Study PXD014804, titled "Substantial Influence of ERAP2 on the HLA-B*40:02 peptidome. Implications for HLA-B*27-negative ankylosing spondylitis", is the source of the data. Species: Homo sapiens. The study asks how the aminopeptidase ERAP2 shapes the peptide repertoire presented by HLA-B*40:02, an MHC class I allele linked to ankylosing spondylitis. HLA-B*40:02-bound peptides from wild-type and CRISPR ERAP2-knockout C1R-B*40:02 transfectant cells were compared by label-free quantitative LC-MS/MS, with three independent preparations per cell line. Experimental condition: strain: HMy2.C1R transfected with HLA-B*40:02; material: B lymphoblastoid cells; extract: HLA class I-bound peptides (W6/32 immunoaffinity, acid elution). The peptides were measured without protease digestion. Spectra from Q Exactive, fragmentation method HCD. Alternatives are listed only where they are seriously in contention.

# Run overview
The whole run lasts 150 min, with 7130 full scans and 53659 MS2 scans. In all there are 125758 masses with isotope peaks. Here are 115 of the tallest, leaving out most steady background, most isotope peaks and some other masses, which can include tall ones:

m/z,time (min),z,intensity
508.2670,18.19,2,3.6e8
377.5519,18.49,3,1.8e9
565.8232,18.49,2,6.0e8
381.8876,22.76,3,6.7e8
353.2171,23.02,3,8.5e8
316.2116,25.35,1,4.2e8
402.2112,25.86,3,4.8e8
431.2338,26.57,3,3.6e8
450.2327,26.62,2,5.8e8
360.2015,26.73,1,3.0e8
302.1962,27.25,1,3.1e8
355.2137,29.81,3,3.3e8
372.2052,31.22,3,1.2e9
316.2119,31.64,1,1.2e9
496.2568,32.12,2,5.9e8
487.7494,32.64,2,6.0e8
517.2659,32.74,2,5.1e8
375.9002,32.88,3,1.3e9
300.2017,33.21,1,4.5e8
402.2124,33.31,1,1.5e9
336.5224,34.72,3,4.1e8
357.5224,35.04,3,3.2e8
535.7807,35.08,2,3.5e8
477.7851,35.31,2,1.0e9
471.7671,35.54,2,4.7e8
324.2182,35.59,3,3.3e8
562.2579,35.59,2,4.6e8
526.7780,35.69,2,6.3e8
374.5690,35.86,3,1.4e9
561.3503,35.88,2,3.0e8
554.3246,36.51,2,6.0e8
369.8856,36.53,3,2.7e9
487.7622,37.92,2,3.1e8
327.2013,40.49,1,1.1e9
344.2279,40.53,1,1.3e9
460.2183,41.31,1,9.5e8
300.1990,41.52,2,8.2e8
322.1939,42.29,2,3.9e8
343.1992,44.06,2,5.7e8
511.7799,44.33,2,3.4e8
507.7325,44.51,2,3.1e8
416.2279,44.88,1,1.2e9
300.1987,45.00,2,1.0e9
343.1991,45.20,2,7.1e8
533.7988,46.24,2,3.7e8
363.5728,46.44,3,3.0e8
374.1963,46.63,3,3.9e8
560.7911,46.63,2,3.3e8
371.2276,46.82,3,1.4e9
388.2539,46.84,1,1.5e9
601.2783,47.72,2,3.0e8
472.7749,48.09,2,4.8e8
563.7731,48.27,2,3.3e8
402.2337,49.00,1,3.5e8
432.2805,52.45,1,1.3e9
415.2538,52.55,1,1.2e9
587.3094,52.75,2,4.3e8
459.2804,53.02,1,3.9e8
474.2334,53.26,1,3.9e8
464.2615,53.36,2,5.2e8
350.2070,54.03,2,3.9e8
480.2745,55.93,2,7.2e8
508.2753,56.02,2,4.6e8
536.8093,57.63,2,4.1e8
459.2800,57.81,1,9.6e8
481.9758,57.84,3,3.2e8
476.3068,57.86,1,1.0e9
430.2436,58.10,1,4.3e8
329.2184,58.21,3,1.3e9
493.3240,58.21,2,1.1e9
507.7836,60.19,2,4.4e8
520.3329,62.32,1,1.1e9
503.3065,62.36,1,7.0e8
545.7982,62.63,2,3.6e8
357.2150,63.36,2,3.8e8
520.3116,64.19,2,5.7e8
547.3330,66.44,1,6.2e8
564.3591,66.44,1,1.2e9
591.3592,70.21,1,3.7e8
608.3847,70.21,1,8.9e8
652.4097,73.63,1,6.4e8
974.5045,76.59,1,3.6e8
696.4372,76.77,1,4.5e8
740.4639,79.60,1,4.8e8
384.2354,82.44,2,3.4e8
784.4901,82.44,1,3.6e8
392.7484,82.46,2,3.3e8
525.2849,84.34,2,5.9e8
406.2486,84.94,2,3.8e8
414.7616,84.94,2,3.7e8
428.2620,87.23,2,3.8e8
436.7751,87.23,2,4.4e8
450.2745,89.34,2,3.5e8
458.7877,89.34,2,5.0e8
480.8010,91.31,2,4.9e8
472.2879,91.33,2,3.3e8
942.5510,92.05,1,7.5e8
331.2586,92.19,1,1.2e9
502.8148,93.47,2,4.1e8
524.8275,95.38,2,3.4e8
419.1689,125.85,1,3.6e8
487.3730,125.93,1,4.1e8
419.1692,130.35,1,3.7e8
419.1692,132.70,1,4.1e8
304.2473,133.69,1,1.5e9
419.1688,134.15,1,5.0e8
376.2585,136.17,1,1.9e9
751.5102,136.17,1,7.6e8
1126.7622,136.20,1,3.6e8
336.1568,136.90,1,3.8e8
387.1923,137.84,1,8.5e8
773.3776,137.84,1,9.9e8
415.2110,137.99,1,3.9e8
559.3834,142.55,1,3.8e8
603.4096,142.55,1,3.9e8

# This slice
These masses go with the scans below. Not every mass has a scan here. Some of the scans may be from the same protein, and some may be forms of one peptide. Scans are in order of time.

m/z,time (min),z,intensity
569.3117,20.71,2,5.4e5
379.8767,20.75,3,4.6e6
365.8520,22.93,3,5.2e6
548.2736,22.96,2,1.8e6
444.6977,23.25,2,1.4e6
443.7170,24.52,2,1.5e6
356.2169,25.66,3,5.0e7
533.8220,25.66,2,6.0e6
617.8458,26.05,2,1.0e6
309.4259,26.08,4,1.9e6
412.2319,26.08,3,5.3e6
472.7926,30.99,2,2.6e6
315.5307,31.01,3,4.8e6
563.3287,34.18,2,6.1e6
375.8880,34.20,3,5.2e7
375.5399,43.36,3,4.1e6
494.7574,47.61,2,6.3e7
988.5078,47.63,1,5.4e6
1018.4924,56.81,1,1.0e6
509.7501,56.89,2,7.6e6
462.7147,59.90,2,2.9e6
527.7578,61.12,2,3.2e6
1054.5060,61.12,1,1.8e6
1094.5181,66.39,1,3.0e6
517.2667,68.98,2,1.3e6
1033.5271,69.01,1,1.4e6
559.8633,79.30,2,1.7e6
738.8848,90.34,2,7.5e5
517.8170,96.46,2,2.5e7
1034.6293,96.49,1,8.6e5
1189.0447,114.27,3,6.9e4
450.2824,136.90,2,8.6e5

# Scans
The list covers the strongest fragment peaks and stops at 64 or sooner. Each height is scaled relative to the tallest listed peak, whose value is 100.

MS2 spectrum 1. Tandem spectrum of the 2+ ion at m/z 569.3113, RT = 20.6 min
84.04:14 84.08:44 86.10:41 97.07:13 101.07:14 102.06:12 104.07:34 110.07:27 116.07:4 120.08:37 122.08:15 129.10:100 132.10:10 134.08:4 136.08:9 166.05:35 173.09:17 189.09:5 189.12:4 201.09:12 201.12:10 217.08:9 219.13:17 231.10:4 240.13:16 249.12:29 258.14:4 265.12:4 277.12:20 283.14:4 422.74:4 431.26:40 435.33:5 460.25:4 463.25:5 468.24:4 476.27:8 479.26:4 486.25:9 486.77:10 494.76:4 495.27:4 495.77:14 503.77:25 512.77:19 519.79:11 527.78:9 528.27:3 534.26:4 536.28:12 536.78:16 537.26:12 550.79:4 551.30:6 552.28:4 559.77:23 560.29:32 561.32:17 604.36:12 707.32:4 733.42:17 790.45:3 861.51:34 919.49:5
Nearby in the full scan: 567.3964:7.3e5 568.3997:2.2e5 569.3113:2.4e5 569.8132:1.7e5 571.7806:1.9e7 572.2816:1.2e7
Explained peaks:
ion	m/z
y1 +L	132.10
y2 +S	219.13
y4 +KE	476.27
y5 +K	604.36
y6 +E	733.42
y7 +K	861.51
y7++	431.26
y8++ +E	495.77
b2 +FE	277.12
b4 +KE	534.26
b6 +KK	790.45
b7 +E	919.49
b7++	460.25
b8++ +S	503.77
y2-H2O	201.12
y7-NH3++	422.74
y8-H2O++	486.77
b8-H2O++	494.76
a2	249.12
imm. E-H2O	84.04
imm. K-NH3	84.08
imm. L/I	86.10
imm. E	102.06
imm. F	120.08
Best match: FEKEKKESL
How sure: 99%
Alternative assignments: -
Protein: Sestrin-3 (SESN3, P58005)

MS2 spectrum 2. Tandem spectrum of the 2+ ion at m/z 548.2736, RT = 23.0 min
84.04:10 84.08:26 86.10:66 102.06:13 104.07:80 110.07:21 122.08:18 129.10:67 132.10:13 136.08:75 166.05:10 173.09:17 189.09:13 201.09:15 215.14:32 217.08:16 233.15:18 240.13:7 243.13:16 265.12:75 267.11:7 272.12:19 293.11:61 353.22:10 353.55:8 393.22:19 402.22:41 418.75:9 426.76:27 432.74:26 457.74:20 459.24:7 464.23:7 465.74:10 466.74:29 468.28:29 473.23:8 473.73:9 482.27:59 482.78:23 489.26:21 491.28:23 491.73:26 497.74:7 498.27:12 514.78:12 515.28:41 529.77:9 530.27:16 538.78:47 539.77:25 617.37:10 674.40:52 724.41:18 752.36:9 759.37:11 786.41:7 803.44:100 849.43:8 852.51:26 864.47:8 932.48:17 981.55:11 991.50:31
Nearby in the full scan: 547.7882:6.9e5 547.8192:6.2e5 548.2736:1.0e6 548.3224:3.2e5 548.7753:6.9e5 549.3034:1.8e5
Explained peaks:
ion	m/z
y1 +L	132.10
y5	617.37
y6 +G	674.40
y7 +E	803.44
y7++	402.22
y8 +E	932.48
y8++	466.74
b2 +YE	293.11
y7-NH3	786.41
y7-H2O++	393.22
y8-H2O++	457.74
a2	265.12
imm. E-H2O	84.04
imm. K-NH3	84.08
imm. L/I	86.10
imm. E	102.06
imm. Y	136.08
Best match: YEEGSNKRL
How sure: 99%
Alternative assignments: -
Protein: Proteasome subunit alpha type-3 (PSMA3, P25788)

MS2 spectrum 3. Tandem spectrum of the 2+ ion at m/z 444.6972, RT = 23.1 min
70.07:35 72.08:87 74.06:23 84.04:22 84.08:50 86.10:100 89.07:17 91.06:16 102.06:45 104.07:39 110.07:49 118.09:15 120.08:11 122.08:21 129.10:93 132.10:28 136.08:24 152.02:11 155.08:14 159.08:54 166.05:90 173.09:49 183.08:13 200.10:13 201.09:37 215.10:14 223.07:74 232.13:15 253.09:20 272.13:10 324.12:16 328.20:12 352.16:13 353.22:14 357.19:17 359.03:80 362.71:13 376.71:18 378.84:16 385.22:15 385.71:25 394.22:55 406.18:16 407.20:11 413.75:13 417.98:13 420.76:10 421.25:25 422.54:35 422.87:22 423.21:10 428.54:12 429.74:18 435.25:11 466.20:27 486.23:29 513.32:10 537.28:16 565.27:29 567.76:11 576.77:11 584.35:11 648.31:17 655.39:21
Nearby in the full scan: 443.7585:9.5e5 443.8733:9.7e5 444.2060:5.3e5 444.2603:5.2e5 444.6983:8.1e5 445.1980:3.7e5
Explained peaks:
ion	m/z
y1 +M[+15.9949]	166.05
y2 +G	223.07
y3 +T	324.12
b2 +HD	253.09
b3 +V	352.16
b4 +N	466.20
b5 +V	565.27
y1-CH4SO	102.06
y2-CH4SO	159.08
b6-H2O	648.31
a5	537.28
imm. V	72.08
imm. T	74.06
imm. H	110.07
Best match: HDVNVTGM[+15.9949]
How sure: 99%
Alternative assignments: -
Protein: GPI-anchor transamidase component GPAA1 (GPAA1, O43292)

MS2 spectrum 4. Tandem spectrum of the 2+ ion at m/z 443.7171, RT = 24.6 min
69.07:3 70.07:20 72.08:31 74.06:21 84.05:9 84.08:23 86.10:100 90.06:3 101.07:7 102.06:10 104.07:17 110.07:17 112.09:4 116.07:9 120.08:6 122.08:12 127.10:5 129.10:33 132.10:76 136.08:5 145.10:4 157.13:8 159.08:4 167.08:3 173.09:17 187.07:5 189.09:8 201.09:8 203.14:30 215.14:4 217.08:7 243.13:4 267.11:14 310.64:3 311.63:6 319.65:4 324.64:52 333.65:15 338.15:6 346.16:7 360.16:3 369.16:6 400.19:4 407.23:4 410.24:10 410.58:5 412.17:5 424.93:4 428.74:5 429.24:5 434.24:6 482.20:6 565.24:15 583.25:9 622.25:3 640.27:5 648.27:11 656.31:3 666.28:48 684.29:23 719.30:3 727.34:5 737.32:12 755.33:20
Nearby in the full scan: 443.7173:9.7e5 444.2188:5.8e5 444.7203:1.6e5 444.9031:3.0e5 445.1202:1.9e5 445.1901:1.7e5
Explained peaks:
ion	m/z
y1 +I	132.10
y2 +A	203.14
b2 +HE	267.11
b3 +A	338.15
b5 +SG	482.20
b6 +T	583.25
b7 +T	684.29
b8 +A	755.33
b6-H2O	565.24
b7-H2O	666.28
b7-H2O++	333.65
b8-H2O	737.32
b8-H2O++	369.16
a8	727.34
internal TA-CO	145.10
internal AS	159.08
internal TA	173.09
internal EA	201.09
imm. T	74.06
imm. E-H2O	84.05
imm. L/I	86.10
imm. E	102.06
imm. H	110.07
Best match: HEASGTTAI
How sure: 99%
Alternative assignments: -
Protein: Nuclear pore membrane glycoprotein 210 (NUP210, Q8TEM1)

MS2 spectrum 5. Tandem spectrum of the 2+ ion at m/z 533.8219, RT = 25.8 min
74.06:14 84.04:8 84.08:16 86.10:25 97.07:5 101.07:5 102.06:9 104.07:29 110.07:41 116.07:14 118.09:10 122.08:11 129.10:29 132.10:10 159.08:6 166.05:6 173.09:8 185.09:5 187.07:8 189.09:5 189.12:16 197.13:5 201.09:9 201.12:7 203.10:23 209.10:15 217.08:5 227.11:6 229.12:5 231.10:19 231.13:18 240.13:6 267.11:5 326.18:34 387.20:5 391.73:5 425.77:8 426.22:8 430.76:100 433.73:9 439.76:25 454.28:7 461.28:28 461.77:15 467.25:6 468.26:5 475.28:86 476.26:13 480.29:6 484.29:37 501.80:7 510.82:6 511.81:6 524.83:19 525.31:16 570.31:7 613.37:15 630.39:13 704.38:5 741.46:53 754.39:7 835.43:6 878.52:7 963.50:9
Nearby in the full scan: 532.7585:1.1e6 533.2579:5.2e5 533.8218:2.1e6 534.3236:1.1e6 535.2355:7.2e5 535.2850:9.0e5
Explained peaks:
ion	m/z
y1 +V	118.09
y2 +A	189.12
y3 +H	326.18
y4 +K	454.28
b2 +TE	231.10
b3 +R	387.20
b5 +LI	613.37
b6 +K	741.46
b7 +H	878.52
b7++	439.76
b8++ +A	475.28
b7-H2O++	430.76
a1	74.06
a2	203.10
precursor-H2O++	524.83
precursor-NH3++	525.31
internal HA	209.10
imm. E-H2O	84.04
imm. K-NH3	84.08
imm. L/I	86.10
imm. E	102.06
imm. H	110.07
Best match: TERLIKHAV
How sure: 99%
Alternative assignments: -
Protein: 116 kDa U5 small nuclear ribonucleoprotein component (EFTUD2, Q15029)

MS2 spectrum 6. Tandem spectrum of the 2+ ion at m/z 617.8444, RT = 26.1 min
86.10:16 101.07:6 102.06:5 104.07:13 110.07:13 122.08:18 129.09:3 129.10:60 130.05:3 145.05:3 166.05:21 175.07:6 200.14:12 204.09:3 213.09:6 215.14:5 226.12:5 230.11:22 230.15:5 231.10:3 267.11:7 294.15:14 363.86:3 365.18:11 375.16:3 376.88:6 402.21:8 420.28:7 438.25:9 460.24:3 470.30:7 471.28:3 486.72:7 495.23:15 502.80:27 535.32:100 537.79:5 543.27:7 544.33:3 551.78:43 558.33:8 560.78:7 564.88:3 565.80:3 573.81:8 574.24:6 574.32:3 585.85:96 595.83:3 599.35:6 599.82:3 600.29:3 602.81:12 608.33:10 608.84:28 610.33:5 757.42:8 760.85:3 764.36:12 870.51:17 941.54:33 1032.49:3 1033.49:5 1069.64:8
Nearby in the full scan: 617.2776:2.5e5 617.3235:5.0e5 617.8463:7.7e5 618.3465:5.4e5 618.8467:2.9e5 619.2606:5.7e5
Explained peaks:
ion	m/z
y1 +M[+15.9949]	166.05
y2 +K	294.15
y3 +A	365.18
y8++	502.80
b2 +TE	231.10
b6	757.42
b7 +L	870.51
b8 +A	941.54
b9 +K	1069.64
b9++	535.32
y2-CH4SO	230.15
b2-H2O	213.09
precursor-CH4SO++	585.85
precursor-H2O++	608.84
imm. L/I	86.10
imm. E	102.06
Best match: TEIREKLAKM[+15.9949]
How sure: 99%
Alternative assignments: -
Protein: Small ribosomal subunit protein eS24 (RPS24, P62847)

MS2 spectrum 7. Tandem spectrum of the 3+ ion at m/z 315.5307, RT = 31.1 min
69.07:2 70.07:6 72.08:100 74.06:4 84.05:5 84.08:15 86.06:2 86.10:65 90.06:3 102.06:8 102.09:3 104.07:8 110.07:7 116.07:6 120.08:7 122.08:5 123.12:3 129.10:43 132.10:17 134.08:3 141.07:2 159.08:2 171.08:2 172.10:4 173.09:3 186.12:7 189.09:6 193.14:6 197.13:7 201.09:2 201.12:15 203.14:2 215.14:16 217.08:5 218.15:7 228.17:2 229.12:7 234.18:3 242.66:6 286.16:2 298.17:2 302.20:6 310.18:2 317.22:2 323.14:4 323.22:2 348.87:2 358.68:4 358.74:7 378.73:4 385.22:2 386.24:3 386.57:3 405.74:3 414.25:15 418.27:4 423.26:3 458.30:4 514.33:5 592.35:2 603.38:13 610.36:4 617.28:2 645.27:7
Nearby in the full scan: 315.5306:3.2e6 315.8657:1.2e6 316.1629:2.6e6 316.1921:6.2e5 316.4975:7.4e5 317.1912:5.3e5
Explained peaks:
ion	m/z
y1 +A	90.06
y2 +K	218.15
y3 +V	317.22
y4 +T	418.27
y6 +GK	603.38
y6++	302.20
y7++ +I	358.74
y8++ +E	423.26
b2 +VE	229.12
y8-H2O++	414.25
b6-H2O	610.36
a2	201.12
internal GK	186.12
internal VK	228.17
internal GKTV	386.24
imm. V	72.08
imm. T	74.06
imm. E-H2O	84.05
imm. K-NH3	84.08
imm. L/I	86.10
imm. E	102.06
Best match: VEIGKTVKA
How sure: 99%
Alternative assignments: -
Protein: Nuclear pore membrane glycoprotein 210 (NUP210, Q8TEM1)

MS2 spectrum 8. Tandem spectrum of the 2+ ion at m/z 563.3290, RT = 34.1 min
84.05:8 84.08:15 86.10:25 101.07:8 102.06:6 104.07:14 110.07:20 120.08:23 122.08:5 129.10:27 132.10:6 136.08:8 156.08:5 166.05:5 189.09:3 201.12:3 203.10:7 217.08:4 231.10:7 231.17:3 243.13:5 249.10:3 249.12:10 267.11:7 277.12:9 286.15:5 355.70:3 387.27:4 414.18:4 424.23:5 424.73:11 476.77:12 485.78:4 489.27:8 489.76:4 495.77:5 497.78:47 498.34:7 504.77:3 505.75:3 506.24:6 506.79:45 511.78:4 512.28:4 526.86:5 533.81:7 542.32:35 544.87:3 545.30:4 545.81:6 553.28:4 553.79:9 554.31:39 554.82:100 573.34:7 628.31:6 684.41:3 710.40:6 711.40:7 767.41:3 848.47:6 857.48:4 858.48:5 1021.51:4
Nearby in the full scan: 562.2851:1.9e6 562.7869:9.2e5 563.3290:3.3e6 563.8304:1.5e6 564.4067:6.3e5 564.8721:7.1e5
Explained peaks:
ion	m/z
y1 +L	132.10
y4 +PIR	498.34
y6 +GE	684.41
b2 +RE	286.15
b5 +RGE	628.31
b8++ +PIR	497.78
y8-NH3++	476.77
b8-NH3++	489.27
precursor-H2O++	554.31
precursor-NH3++	554.82
imm. E-H2O	84.05
imm. L/I	86.10
imm. E	102.06
Best match: RERGEPIRL
How sure: 90%
Alternative assignments: -
Protein: Pre-mRNA-splicing factor 18 (PRPF18, Q99633)

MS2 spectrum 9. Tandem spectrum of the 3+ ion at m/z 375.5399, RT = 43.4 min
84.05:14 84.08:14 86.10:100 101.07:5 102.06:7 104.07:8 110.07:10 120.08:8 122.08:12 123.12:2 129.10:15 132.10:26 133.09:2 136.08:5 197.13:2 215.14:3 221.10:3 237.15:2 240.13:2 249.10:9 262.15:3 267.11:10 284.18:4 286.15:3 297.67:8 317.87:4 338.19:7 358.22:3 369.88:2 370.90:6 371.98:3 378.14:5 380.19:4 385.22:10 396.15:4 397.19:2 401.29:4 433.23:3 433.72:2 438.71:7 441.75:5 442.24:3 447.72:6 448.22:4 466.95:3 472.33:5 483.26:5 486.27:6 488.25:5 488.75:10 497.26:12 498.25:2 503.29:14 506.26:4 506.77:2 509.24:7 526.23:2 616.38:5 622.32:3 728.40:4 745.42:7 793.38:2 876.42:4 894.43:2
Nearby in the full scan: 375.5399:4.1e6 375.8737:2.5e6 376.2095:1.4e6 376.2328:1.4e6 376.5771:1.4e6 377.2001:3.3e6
Explained peaks:
ion	m/z
y1 +L	132.10
y4 +QSR	503.29
y5 +L	616.38
y6 +E	745.42
y7++ +H	441.75
y8++ +E	506.26
b3 +LEH	380.19
b4 +E	509.24
b5 +L	622.32
b8++ +QSR	497.26
y4-NH3	486.27
y6-NH3	728.40
y7-NH3++	433.23
b8-H2O++	488.25
b8-NH3++	488.75
a2	215.14
internal EH-H2O	249.10
internal EH	267.11
internal EHE-H2O	378.14
internal EHE	396.15
imm. E-H2O	84.05
imm. L/I	86.10
imm. Q	101.07
imm. E	102.06
imm. H	110.07
Best match: LEHELQSRL
How sure: 99%
Alternative assignments: -
Protein: Autophagy-related protein 9A (ATG9A, Q7Z3C6)

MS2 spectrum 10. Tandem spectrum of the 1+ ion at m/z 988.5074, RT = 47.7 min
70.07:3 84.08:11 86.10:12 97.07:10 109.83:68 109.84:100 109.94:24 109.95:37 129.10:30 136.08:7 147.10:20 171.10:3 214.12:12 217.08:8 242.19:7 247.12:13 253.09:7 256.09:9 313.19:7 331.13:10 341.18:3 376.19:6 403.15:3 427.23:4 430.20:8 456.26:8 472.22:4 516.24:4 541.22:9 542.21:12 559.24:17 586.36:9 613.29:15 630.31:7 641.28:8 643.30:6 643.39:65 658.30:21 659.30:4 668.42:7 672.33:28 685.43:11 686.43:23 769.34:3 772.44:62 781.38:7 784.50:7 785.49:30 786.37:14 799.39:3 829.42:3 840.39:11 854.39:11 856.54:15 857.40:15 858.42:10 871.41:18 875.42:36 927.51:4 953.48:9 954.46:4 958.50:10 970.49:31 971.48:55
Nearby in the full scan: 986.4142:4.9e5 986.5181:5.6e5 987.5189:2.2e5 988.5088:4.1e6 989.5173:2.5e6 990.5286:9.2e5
Explained peaks:
ion	m/z
y5	586.36
y6 +G	643.39
y7 +E	772.44
b2 +SE	217.08
b4 +EG	403.15
b5 +L	516.24
b6 +R	672.33
b7 +N	786.37
b8 +A	857.40
y4-NH3	456.26
b7-NH3	769.34
b8-NH3	840.39
a8	829.42
precursor-H2O	970.49
precursor-NH3	971.48
imm. L/I	86.10
Best match: SEEGLRNAL
How sure: 99%
Alternative assignments: -
Protein: SRA stem-loop-interacting RNA-binding protein, mitochondrial (SLIRP, Q9GZT3)

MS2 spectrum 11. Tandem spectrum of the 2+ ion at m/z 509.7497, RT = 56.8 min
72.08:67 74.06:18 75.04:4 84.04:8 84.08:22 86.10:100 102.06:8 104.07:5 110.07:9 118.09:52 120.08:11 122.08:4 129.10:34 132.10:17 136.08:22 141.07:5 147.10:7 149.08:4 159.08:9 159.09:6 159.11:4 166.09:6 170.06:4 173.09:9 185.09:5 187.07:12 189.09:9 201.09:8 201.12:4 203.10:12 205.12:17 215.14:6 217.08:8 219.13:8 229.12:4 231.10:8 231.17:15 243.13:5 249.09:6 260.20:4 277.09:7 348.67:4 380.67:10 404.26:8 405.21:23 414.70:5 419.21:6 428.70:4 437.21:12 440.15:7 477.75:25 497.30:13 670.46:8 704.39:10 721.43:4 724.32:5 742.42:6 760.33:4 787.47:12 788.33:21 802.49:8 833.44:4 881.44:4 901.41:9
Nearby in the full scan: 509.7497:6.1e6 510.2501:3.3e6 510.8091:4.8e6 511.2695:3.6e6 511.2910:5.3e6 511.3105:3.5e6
Explained peaks:
ion	m/z
y1 +V	118.09
y2 +L	231.17
y6	742.42
b2 +M[+15.9949]E	277.09
b3 +Y	440.15
b6 +KGY	788.33
b7 +L	901.41
a2	249.09
a6	760.33
precursor-CH4SO++	477.75
imm. V	72.08
imm. E-H2O	84.04
imm. K-NH3	84.08
imm. L/I	86.10
imm. E	102.06
imm. Y	136.08
Best match: M[+15.9949]EYKGYLV
How sure: 99%
Alternative assignments: -
Protein: Small nuclear ribonucleoprotein F (SNRPF, P62306)

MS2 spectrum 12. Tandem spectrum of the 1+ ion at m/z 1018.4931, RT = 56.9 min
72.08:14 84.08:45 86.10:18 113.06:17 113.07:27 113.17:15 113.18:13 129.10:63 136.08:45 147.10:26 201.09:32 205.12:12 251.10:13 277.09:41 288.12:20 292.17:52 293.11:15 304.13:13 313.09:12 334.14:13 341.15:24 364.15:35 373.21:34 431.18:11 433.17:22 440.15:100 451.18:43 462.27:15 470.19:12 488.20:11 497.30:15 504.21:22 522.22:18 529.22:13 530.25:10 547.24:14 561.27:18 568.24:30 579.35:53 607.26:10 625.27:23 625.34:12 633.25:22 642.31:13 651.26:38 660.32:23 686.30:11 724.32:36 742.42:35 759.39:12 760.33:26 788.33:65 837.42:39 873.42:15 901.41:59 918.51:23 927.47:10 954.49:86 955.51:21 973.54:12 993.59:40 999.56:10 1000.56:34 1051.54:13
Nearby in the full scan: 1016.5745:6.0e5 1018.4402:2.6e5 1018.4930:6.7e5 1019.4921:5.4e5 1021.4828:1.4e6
The same neutral mass as scan 11, in a different charge state and at about the same time. Recurring here: that scan's b2, b3, b6, b7 and y6.
Explained peaks:
ion	m/z
y5	579.35
y6 +Y	742.42
b2 +M[+15.9949]E	277.09
b3 +Y	440.15
b4 +K	568.24
b5 +G	625.27
b6 +Y	788.33
b7 +L	901.41
b5-CH4SO	561.27
b5-H2O	607.26
b7-CH4SO	837.42
a6	760.33
a7	873.42
precursor-CH4SO	954.49
internal KGYL	462.27
imm. V	72.08
imm. K-NH3	84.08
imm. L/I	86.10
imm. Y	136.08
Best match: M[+15.9949]EYKGYLV
How sure: 99%
Alternative assignments: -
Protein: Small nuclear ribonucleoprotein F (SNRPF, P62306)

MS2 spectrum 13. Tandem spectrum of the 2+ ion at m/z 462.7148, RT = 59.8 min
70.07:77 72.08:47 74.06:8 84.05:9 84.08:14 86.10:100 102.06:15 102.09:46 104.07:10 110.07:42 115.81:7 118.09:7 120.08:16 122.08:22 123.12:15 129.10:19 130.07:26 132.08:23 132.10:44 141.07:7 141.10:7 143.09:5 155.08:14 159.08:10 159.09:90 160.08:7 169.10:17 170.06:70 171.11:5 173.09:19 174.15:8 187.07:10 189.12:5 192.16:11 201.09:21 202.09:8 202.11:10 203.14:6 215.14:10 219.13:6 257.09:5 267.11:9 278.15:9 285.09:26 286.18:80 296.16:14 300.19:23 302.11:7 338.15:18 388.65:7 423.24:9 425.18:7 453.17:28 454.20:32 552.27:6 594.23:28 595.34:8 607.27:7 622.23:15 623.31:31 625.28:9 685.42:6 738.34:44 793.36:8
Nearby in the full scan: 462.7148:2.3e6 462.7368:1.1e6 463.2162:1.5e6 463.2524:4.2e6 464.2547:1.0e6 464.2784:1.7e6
Explained peaks:
ion	m/z
y1 +L	132.10
y2 +G	189.12
y3 +P	286.18
y4 +H	423.24
y5 +E	552.27
y6 +A	623.31
y7 +D	738.34
b2 +WD	302.11
y2-H2O	171.11
precursor-NH3++	454.20
internal PG	155.08
internal DA-CO	159.08
internal AE-CO	173.09
internal DA	187.07
internal AE	201.09
internal EH	267.11
internal AEH	338.15
internal DAEH	453.17
imm. P	70.07
imm. E-H2O	84.05
imm. L/I	86.10
imm. E	102.06
imm. H	110.07
imm. W	159.09
Best match: WDAEHPGL
How sure: 99%
Alternative assignments: -
Protein: Nuclear pore membrane glycoprotein 210 (NUP210, Q8TEM1)

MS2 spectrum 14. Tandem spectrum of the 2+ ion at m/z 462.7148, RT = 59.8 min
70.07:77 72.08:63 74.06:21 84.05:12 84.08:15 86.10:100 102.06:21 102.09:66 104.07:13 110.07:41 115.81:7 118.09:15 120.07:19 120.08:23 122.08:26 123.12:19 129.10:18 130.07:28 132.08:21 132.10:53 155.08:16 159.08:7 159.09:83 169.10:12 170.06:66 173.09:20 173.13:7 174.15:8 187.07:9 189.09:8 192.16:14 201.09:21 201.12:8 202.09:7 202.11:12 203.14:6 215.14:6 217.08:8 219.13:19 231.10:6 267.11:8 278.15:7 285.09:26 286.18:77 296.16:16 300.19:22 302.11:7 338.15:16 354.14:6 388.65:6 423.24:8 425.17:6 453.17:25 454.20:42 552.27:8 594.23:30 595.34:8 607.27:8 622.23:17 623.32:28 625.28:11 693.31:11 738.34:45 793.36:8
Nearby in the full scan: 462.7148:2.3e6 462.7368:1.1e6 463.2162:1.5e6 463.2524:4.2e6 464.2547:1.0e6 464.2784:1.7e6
The same precursor as scan 13 and at about the same time. Shared peaks include scan 13's b2, y1, y3, y4, y5, y6 and y7.
Explained peaks:
ion	m/z
y1 +L	132.10
y3 +PG	286.18
y4 +H	423.24
y5 +E	552.27
y6 +A	623.32
y7 +D	738.34
b2 +WD	302.11
precursor-NH3++	454.20
internal AEH	338.15
internal DAEH	453.17
imm. P	70.07
imm. E-H2O	84.05
imm. L/I	86.10
imm. E	102.06
imm. H	110.07
imm. W	159.09
Best match: WDAEHPGL
How sure: 99%
Alternative assignments: -
Protein: Nuclear pore membrane glycoprotein 210 (NUP210, Q8TEM1)

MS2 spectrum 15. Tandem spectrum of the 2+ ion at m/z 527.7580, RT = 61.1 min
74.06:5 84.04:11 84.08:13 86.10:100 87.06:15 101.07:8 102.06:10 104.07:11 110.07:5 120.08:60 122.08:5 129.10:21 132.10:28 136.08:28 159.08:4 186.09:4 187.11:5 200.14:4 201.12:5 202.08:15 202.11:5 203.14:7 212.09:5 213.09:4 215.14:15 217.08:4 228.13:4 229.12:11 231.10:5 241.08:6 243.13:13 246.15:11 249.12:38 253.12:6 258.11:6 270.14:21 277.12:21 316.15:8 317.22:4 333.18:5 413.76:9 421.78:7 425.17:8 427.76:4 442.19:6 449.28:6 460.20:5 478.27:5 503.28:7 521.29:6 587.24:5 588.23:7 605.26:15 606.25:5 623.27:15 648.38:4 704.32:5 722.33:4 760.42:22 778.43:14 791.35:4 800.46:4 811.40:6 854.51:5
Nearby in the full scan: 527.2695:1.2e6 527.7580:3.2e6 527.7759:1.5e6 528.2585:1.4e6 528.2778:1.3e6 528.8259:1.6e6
Explained peaks:
ion	m/z
y1 +L	132.10
y2 +N	246.15
y3 +S	333.18
b2 +QE	258.11
b4 +TT	460.20
b5 +Y	623.27
b6 +V	722.33
y2-H2O	228.13
y2-NH3	229.12
y3-NH3	316.15
b2-NH3	241.08
b4-H2O	442.19
b5-H2O	605.26
b6-H2O	704.32
b7-H2O	791.35
a1	101.07
imm. T	74.06
imm. E-H2O	84.04
imm. L/I	86.10
imm. N	87.06
imm. E	102.06
imm. Y	136.08
Best match: QETTYVSNL
How sure: 99%
Alternative assignments: -
Protein: GPN-loop GTPase 1 (GPN1, Q9HCN4)

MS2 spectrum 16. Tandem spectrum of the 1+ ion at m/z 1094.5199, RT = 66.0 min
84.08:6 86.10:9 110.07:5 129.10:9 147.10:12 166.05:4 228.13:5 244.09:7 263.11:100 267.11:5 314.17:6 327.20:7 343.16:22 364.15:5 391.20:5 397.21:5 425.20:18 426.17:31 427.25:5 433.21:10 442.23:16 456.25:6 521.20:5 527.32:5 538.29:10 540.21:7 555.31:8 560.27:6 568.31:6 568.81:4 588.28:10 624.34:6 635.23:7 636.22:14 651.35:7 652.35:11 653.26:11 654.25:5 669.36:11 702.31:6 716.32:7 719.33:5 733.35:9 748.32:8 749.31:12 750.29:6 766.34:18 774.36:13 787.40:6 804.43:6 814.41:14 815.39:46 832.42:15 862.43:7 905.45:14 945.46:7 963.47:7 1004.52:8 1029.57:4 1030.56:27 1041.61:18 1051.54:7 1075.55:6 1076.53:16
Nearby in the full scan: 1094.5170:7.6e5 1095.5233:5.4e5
Explained peaks:
ion	m/z
y1 +M[+15.9949]	166.05
y2 +P	263.11
y3 +Y	426.17
y4 +N	540.21
b2 +QD	244.09
b3 +V	343.16
b4 +V	442.23
b5 +L	555.31
b6 +N	669.36
b7 +Y	832.42
b4-NH3	425.20
b5-NH3	538.29
b6-H2O	651.35
b7-H2O	814.41
b7-NH3	815.39
a5	527.32
a7	804.43
internal LN	228.13
internal DVV	314.17
internal VLN	327.20
internal LNY	391.20
internal DVVL	427.25
imm. L/I	86.10
Best match: QDVVLNYPM[+15.9949]
How sure: 99%
Alternative assignments: -
Protein: 116 kDa U5 small nuclear ribonucleoprotein component (EFTUD2, Q15029)

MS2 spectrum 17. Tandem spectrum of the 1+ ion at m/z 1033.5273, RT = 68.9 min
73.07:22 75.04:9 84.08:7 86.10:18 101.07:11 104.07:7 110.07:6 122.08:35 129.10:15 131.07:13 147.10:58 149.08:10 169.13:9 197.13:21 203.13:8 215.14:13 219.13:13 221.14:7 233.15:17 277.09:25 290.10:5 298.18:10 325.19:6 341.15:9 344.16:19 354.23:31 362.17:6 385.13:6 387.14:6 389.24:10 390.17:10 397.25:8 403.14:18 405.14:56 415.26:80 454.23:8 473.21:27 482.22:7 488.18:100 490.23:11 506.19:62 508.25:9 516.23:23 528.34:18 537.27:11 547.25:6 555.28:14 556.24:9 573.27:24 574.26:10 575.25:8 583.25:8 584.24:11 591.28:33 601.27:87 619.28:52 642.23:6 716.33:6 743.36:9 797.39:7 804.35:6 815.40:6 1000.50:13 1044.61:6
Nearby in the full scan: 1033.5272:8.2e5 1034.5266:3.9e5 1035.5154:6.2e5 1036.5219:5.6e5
Explained peaks:
ion	m/z
y2 +TV	219.13
y4 +PV	415.26
y5 +L	528.34
b2 +M[+15.9949]E	277.09
b3 +Q	405.14
b4 +T	506.19
b5 +L	619.28
b6 +P	716.33
b7 +V	815.40
y4-H2O	397.25
b3-CH4SO	341.15
b4-H2O	488.18
b5-CH4SO	555.28
b5-H2O	601.27
b7-H2O	797.39
a5	591.28
internal PV-CO	169.13
internal PV	197.13
internal PVT	298.18
imm. L/I	86.10
imm. Q	101.07
Best match: M[+15.9949]EQTLPVTV
How sure: 99%
Alternative assignments: -
Protein: 116 kDa U5 small nuclear ribonucleoprotein component (EFTUD2, Q15029)

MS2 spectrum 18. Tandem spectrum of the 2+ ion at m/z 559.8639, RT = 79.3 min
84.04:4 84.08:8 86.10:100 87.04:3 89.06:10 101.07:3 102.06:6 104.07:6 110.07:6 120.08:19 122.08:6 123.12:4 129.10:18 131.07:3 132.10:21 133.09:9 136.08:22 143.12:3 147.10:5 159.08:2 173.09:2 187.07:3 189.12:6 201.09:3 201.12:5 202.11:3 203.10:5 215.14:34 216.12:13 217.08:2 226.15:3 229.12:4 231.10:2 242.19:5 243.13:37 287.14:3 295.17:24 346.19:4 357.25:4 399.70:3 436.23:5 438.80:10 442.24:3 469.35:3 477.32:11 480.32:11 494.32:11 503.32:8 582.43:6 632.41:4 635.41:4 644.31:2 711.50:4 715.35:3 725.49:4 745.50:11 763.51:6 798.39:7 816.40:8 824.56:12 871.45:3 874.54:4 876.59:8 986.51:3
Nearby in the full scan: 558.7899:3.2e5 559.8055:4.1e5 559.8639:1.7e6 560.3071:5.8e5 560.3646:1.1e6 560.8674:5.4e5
Explained peaks:
ion	m/z
y1 +L	132.10
y2 +Y	295.17
y5 +KLV	635.41
y6 +K	763.51
y7 +L	876.59
y7++	438.80
y8++ +E	503.32
b2 +LE	243.13
b6	725.49
b7 +V	824.56
b8++ +Y	494.32
a2	215.14
internal LK	242.19
internal KKLV	469.35
imm. E-H2O	84.04
imm. K-NH3	84.08
imm. L/I	86.10
imm. E	102.06
imm. Y	136.08
Best match: LELKKLVYL
How sure: 99%
Alternative assignments: -
Protein: AP-2 complex subunit beta (AP2B1, P63010) (or a close relative)

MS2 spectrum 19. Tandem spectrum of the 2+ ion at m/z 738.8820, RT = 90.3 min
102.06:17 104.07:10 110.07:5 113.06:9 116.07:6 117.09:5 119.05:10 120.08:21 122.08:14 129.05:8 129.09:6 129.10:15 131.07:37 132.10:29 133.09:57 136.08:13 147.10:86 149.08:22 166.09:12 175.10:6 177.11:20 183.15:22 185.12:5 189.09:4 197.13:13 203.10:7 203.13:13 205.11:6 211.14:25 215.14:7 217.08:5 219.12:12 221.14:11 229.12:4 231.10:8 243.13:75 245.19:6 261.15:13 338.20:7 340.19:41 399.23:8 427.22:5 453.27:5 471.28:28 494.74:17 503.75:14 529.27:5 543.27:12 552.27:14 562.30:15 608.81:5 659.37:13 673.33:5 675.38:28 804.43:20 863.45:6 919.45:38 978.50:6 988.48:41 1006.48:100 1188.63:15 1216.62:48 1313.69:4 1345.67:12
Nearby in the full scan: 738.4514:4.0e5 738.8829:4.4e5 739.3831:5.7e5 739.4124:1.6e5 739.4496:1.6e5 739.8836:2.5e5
Explained peaks:
ion	m/z
y1 +L	132.10
y2 +E	261.15
y4 +PL	471.28
b3 +REL	399.23
b4 +Y	562.30
b5 +L	675.38
b6 +E	804.43
b7 +D	919.45
b8 +S	1006.48
b8++	503.75
b9++ +P	552.27
b10 +L	1216.62
b10++	608.81
b11 +E	1345.67
y2-H2O	243.13
y4-H2O	453.27
b8-H2O	988.48
b8-H2O++	494.74
b9-H2O++	543.27
a10	1188.63
internal PL-CO	183.15
internal PL	211.14
internal PLE	340.19
internal SPLE	427.22
imm. E	102.06
imm. Y	136.08
Best match: RELYLEDSPLEL
How sure: 99%
Alternative assignments: -
Protein: Nuclear pore membrane glycoprotein 210 (NUP210, Q8TEM1)

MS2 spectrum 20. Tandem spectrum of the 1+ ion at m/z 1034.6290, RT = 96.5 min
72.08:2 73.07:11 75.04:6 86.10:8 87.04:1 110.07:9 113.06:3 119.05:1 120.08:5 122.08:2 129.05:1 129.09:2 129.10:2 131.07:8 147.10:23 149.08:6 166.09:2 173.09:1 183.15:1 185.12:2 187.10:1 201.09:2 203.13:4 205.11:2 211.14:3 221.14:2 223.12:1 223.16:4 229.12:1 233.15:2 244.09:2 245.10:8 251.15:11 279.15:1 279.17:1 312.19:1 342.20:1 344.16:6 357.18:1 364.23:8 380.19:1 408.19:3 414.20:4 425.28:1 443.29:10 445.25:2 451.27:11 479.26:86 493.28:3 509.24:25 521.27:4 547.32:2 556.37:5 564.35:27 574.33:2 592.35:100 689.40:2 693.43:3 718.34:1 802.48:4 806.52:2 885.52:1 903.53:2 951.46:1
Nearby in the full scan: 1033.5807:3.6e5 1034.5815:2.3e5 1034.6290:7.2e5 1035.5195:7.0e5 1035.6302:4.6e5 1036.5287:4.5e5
Explained peaks:
ion	m/z
y2 +TL	233.15
y4 +PI	443.29
y5 +I	556.37
y6 +H	693.43
y7 +I	806.52
b2 +VE	229.12
b3 +I	342.20
b4 +H	479.26
b5 +I	592.35
b6 +P	689.40
b7 +I	802.48
b8 +T	903.53
b5-H2O	574.33
b8-H2O	885.52
a4	451.27
a5	564.35
internal IP-CO	183.15
internal IP	211.14
internal IH-CO	223.16
internal IH	251.15
internal PIT	312.19
internal IHI	364.23
internal EIH	380.19
internal EIHI	493.28
imm. V	72.08
imm. L/I	86.10
imm. H	110.07
Best match: VEIHIPITL
How sure: 99%
Alternative assignments: -
Protein: Nuclear pore membrane glycoprotein 210 (NUP210, Q8TEM1)

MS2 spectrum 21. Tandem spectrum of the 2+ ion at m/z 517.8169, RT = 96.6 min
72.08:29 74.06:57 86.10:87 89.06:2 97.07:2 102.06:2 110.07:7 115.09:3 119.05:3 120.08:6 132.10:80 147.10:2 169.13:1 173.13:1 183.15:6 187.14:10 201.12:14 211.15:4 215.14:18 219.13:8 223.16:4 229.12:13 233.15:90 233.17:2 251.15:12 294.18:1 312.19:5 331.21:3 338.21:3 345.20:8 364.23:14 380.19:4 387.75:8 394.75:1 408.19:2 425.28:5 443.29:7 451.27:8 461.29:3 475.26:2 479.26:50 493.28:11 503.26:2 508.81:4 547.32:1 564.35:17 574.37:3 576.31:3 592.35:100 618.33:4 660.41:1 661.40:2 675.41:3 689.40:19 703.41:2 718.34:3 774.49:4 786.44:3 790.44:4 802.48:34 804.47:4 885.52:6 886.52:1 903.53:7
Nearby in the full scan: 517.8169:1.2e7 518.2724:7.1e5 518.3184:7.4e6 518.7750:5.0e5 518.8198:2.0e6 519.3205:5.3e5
Same neutral mass as scan 20, at another charge and at about the same time. The peaks in common include that scan's b2, b4, b5, b6, b7, b8, y2 and y4.
Explained peaks:
ion	m/z
y1 +L	132.10
y2 +T	233.15
y4 +PI	443.29
b2 +VE	229.12
b4 +IH	479.26
b5 +I	592.35
b6 +P	689.40
b6++	345.20
b7 +I	802.48
b8 +T	903.53
y2-H2O	215.14
y4-H2O	425.28
y6-H2O++	338.21
y7-H2O++	394.75
b8-H2O	885.52
a2	201.12
a4	451.27
a5	564.35
a6	661.40
a7	774.49
precursor-H2O++	508.81
internal IP-CO	183.15
internal IP	211.15
internal IH-CO	223.16
internal IH	251.15
internal PIT-H2O	294.18
internal PIT	312.19
internal IHI	364.23
internal EIH	380.19
internal IHIP	461.29
internal EIHI	493.28
imm. V	72.08
imm. T	74.06
imm. L/I	86.10
imm. E	102.06
imm. H	110.07
Best match: VEIHIPITL
How sure: 99%
Alternative assignments: -
Protein: Nuclear pore membrane glycoprotein 210 (NUP210, Q8TEM1)

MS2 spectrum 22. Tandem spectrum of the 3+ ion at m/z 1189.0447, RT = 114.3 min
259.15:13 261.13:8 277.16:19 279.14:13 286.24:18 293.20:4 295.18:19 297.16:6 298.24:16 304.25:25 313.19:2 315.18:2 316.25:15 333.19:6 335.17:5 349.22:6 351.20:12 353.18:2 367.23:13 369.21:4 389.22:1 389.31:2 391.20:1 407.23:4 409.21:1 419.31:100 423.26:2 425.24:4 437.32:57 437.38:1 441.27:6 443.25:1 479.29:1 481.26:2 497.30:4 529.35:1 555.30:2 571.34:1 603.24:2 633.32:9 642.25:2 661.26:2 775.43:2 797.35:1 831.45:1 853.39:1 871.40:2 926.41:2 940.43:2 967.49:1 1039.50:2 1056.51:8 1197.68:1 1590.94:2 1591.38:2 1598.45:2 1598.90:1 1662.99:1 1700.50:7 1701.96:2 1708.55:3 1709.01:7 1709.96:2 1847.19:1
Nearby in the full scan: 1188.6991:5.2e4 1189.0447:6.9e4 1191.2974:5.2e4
Explained peaks: none
Best match: unidentified

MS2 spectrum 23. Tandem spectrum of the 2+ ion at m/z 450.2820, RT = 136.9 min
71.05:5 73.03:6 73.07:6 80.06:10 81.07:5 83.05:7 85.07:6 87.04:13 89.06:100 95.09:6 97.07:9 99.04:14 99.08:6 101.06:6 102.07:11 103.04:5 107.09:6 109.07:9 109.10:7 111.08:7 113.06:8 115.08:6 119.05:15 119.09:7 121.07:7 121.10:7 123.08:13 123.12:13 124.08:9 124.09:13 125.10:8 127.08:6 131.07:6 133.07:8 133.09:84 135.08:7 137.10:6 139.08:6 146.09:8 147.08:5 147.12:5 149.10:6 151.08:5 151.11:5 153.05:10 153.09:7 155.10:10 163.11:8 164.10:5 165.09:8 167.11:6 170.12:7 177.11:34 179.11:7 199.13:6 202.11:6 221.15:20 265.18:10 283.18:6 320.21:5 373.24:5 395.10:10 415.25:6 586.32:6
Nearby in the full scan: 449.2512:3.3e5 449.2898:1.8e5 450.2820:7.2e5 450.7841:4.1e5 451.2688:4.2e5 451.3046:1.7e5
Explained peaks: none
Best match: unassigned

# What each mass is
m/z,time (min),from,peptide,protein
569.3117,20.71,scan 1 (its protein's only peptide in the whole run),FEKEKKESL,SESN3 (rests on one peptide)
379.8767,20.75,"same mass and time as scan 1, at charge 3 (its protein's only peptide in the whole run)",FEKEKKESL,SESN3 (rests on one peptide)
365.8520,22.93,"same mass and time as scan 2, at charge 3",YEEGSNKRL,PSMA3
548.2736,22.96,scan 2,YEEGSNKRL,PSMA3
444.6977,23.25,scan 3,HDVNVTGM[+15.9949],GPAA1
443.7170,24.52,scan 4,HEASGTTAI,NUP210
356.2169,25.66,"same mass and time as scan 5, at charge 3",TERLIKHAV,EFTUD2
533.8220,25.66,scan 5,TERLIKHAV,EFTUD2
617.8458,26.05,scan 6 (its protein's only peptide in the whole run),TEIREKLAKM[+15.9949],RPS24 (rests on one peptide)
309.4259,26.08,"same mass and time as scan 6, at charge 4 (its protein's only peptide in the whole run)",TEIREKLAKM[+15.9949],RPS24 (rests on one peptide)
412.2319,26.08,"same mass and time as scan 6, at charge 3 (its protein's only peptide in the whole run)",TEIREKLAKM[+15.9949],RPS24 (rests on one peptide)
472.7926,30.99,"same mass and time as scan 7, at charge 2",VEIGKTVKA,NUP210
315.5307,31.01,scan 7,VEIGKTVKA,NUP210
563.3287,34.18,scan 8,RERGEPIRL,PRPF18
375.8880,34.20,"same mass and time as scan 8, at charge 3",RERGEPIRL,PRPF18
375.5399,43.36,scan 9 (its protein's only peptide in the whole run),LEHELQSRL,ATG9A (rests on one peptide)
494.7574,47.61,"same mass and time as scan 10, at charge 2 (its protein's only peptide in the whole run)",SEEGLRNAL,SLIRP (rests on one peptide)
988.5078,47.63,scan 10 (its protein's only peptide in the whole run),SEEGLRNAL,SLIRP (rests on one peptide)
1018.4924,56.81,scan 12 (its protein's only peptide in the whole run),M[+15.9949]EYKGYLV,SNRPF (rests on one peptide)
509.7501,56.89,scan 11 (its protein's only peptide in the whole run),M[+15.9949]EYKGYLV,SNRPF (rests on one peptide)
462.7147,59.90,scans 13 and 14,WDAEHPGL,NUP210
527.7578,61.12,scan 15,QETTYVSNL,GPN1
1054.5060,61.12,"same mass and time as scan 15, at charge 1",QETTYVSNL,GPN1
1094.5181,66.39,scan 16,QDVVLNYPM[+15.9949],EFTUD2
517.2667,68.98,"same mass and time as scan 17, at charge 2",M[+15.9949]EQTLPVTV,EFTUD2
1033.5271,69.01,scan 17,M[+15.9949]EQTLPVTV,EFTUD2
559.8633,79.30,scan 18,LELKKLVYL,AP2B1 (or a close relative)
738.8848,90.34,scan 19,RELYLEDSPLEL,NUP210
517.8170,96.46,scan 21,VEIHIPITL,NUP210
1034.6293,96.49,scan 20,VEIHIPITL,NUP210
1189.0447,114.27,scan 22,unlabelled,-
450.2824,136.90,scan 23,unlabelled,-

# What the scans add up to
- Scans 4, 7, 13, 14, 19, 20 and 21: 5 peptides of Nuclear pore membrane glycoprotein 210 (NUP210, Q8TEM1). These scans cover residues 126-137, 448-456, 848-856, 989-997 and 1459-1466 of its 1887 residues.
- Scans 5, 16 and 17: 3 peptides of 116 kDa U5 small nuclear ribonucleoprotein component (EFTUD2, Q15029). These scans cover residues 105-113, 239-247 and 964-972 of its 972 residues.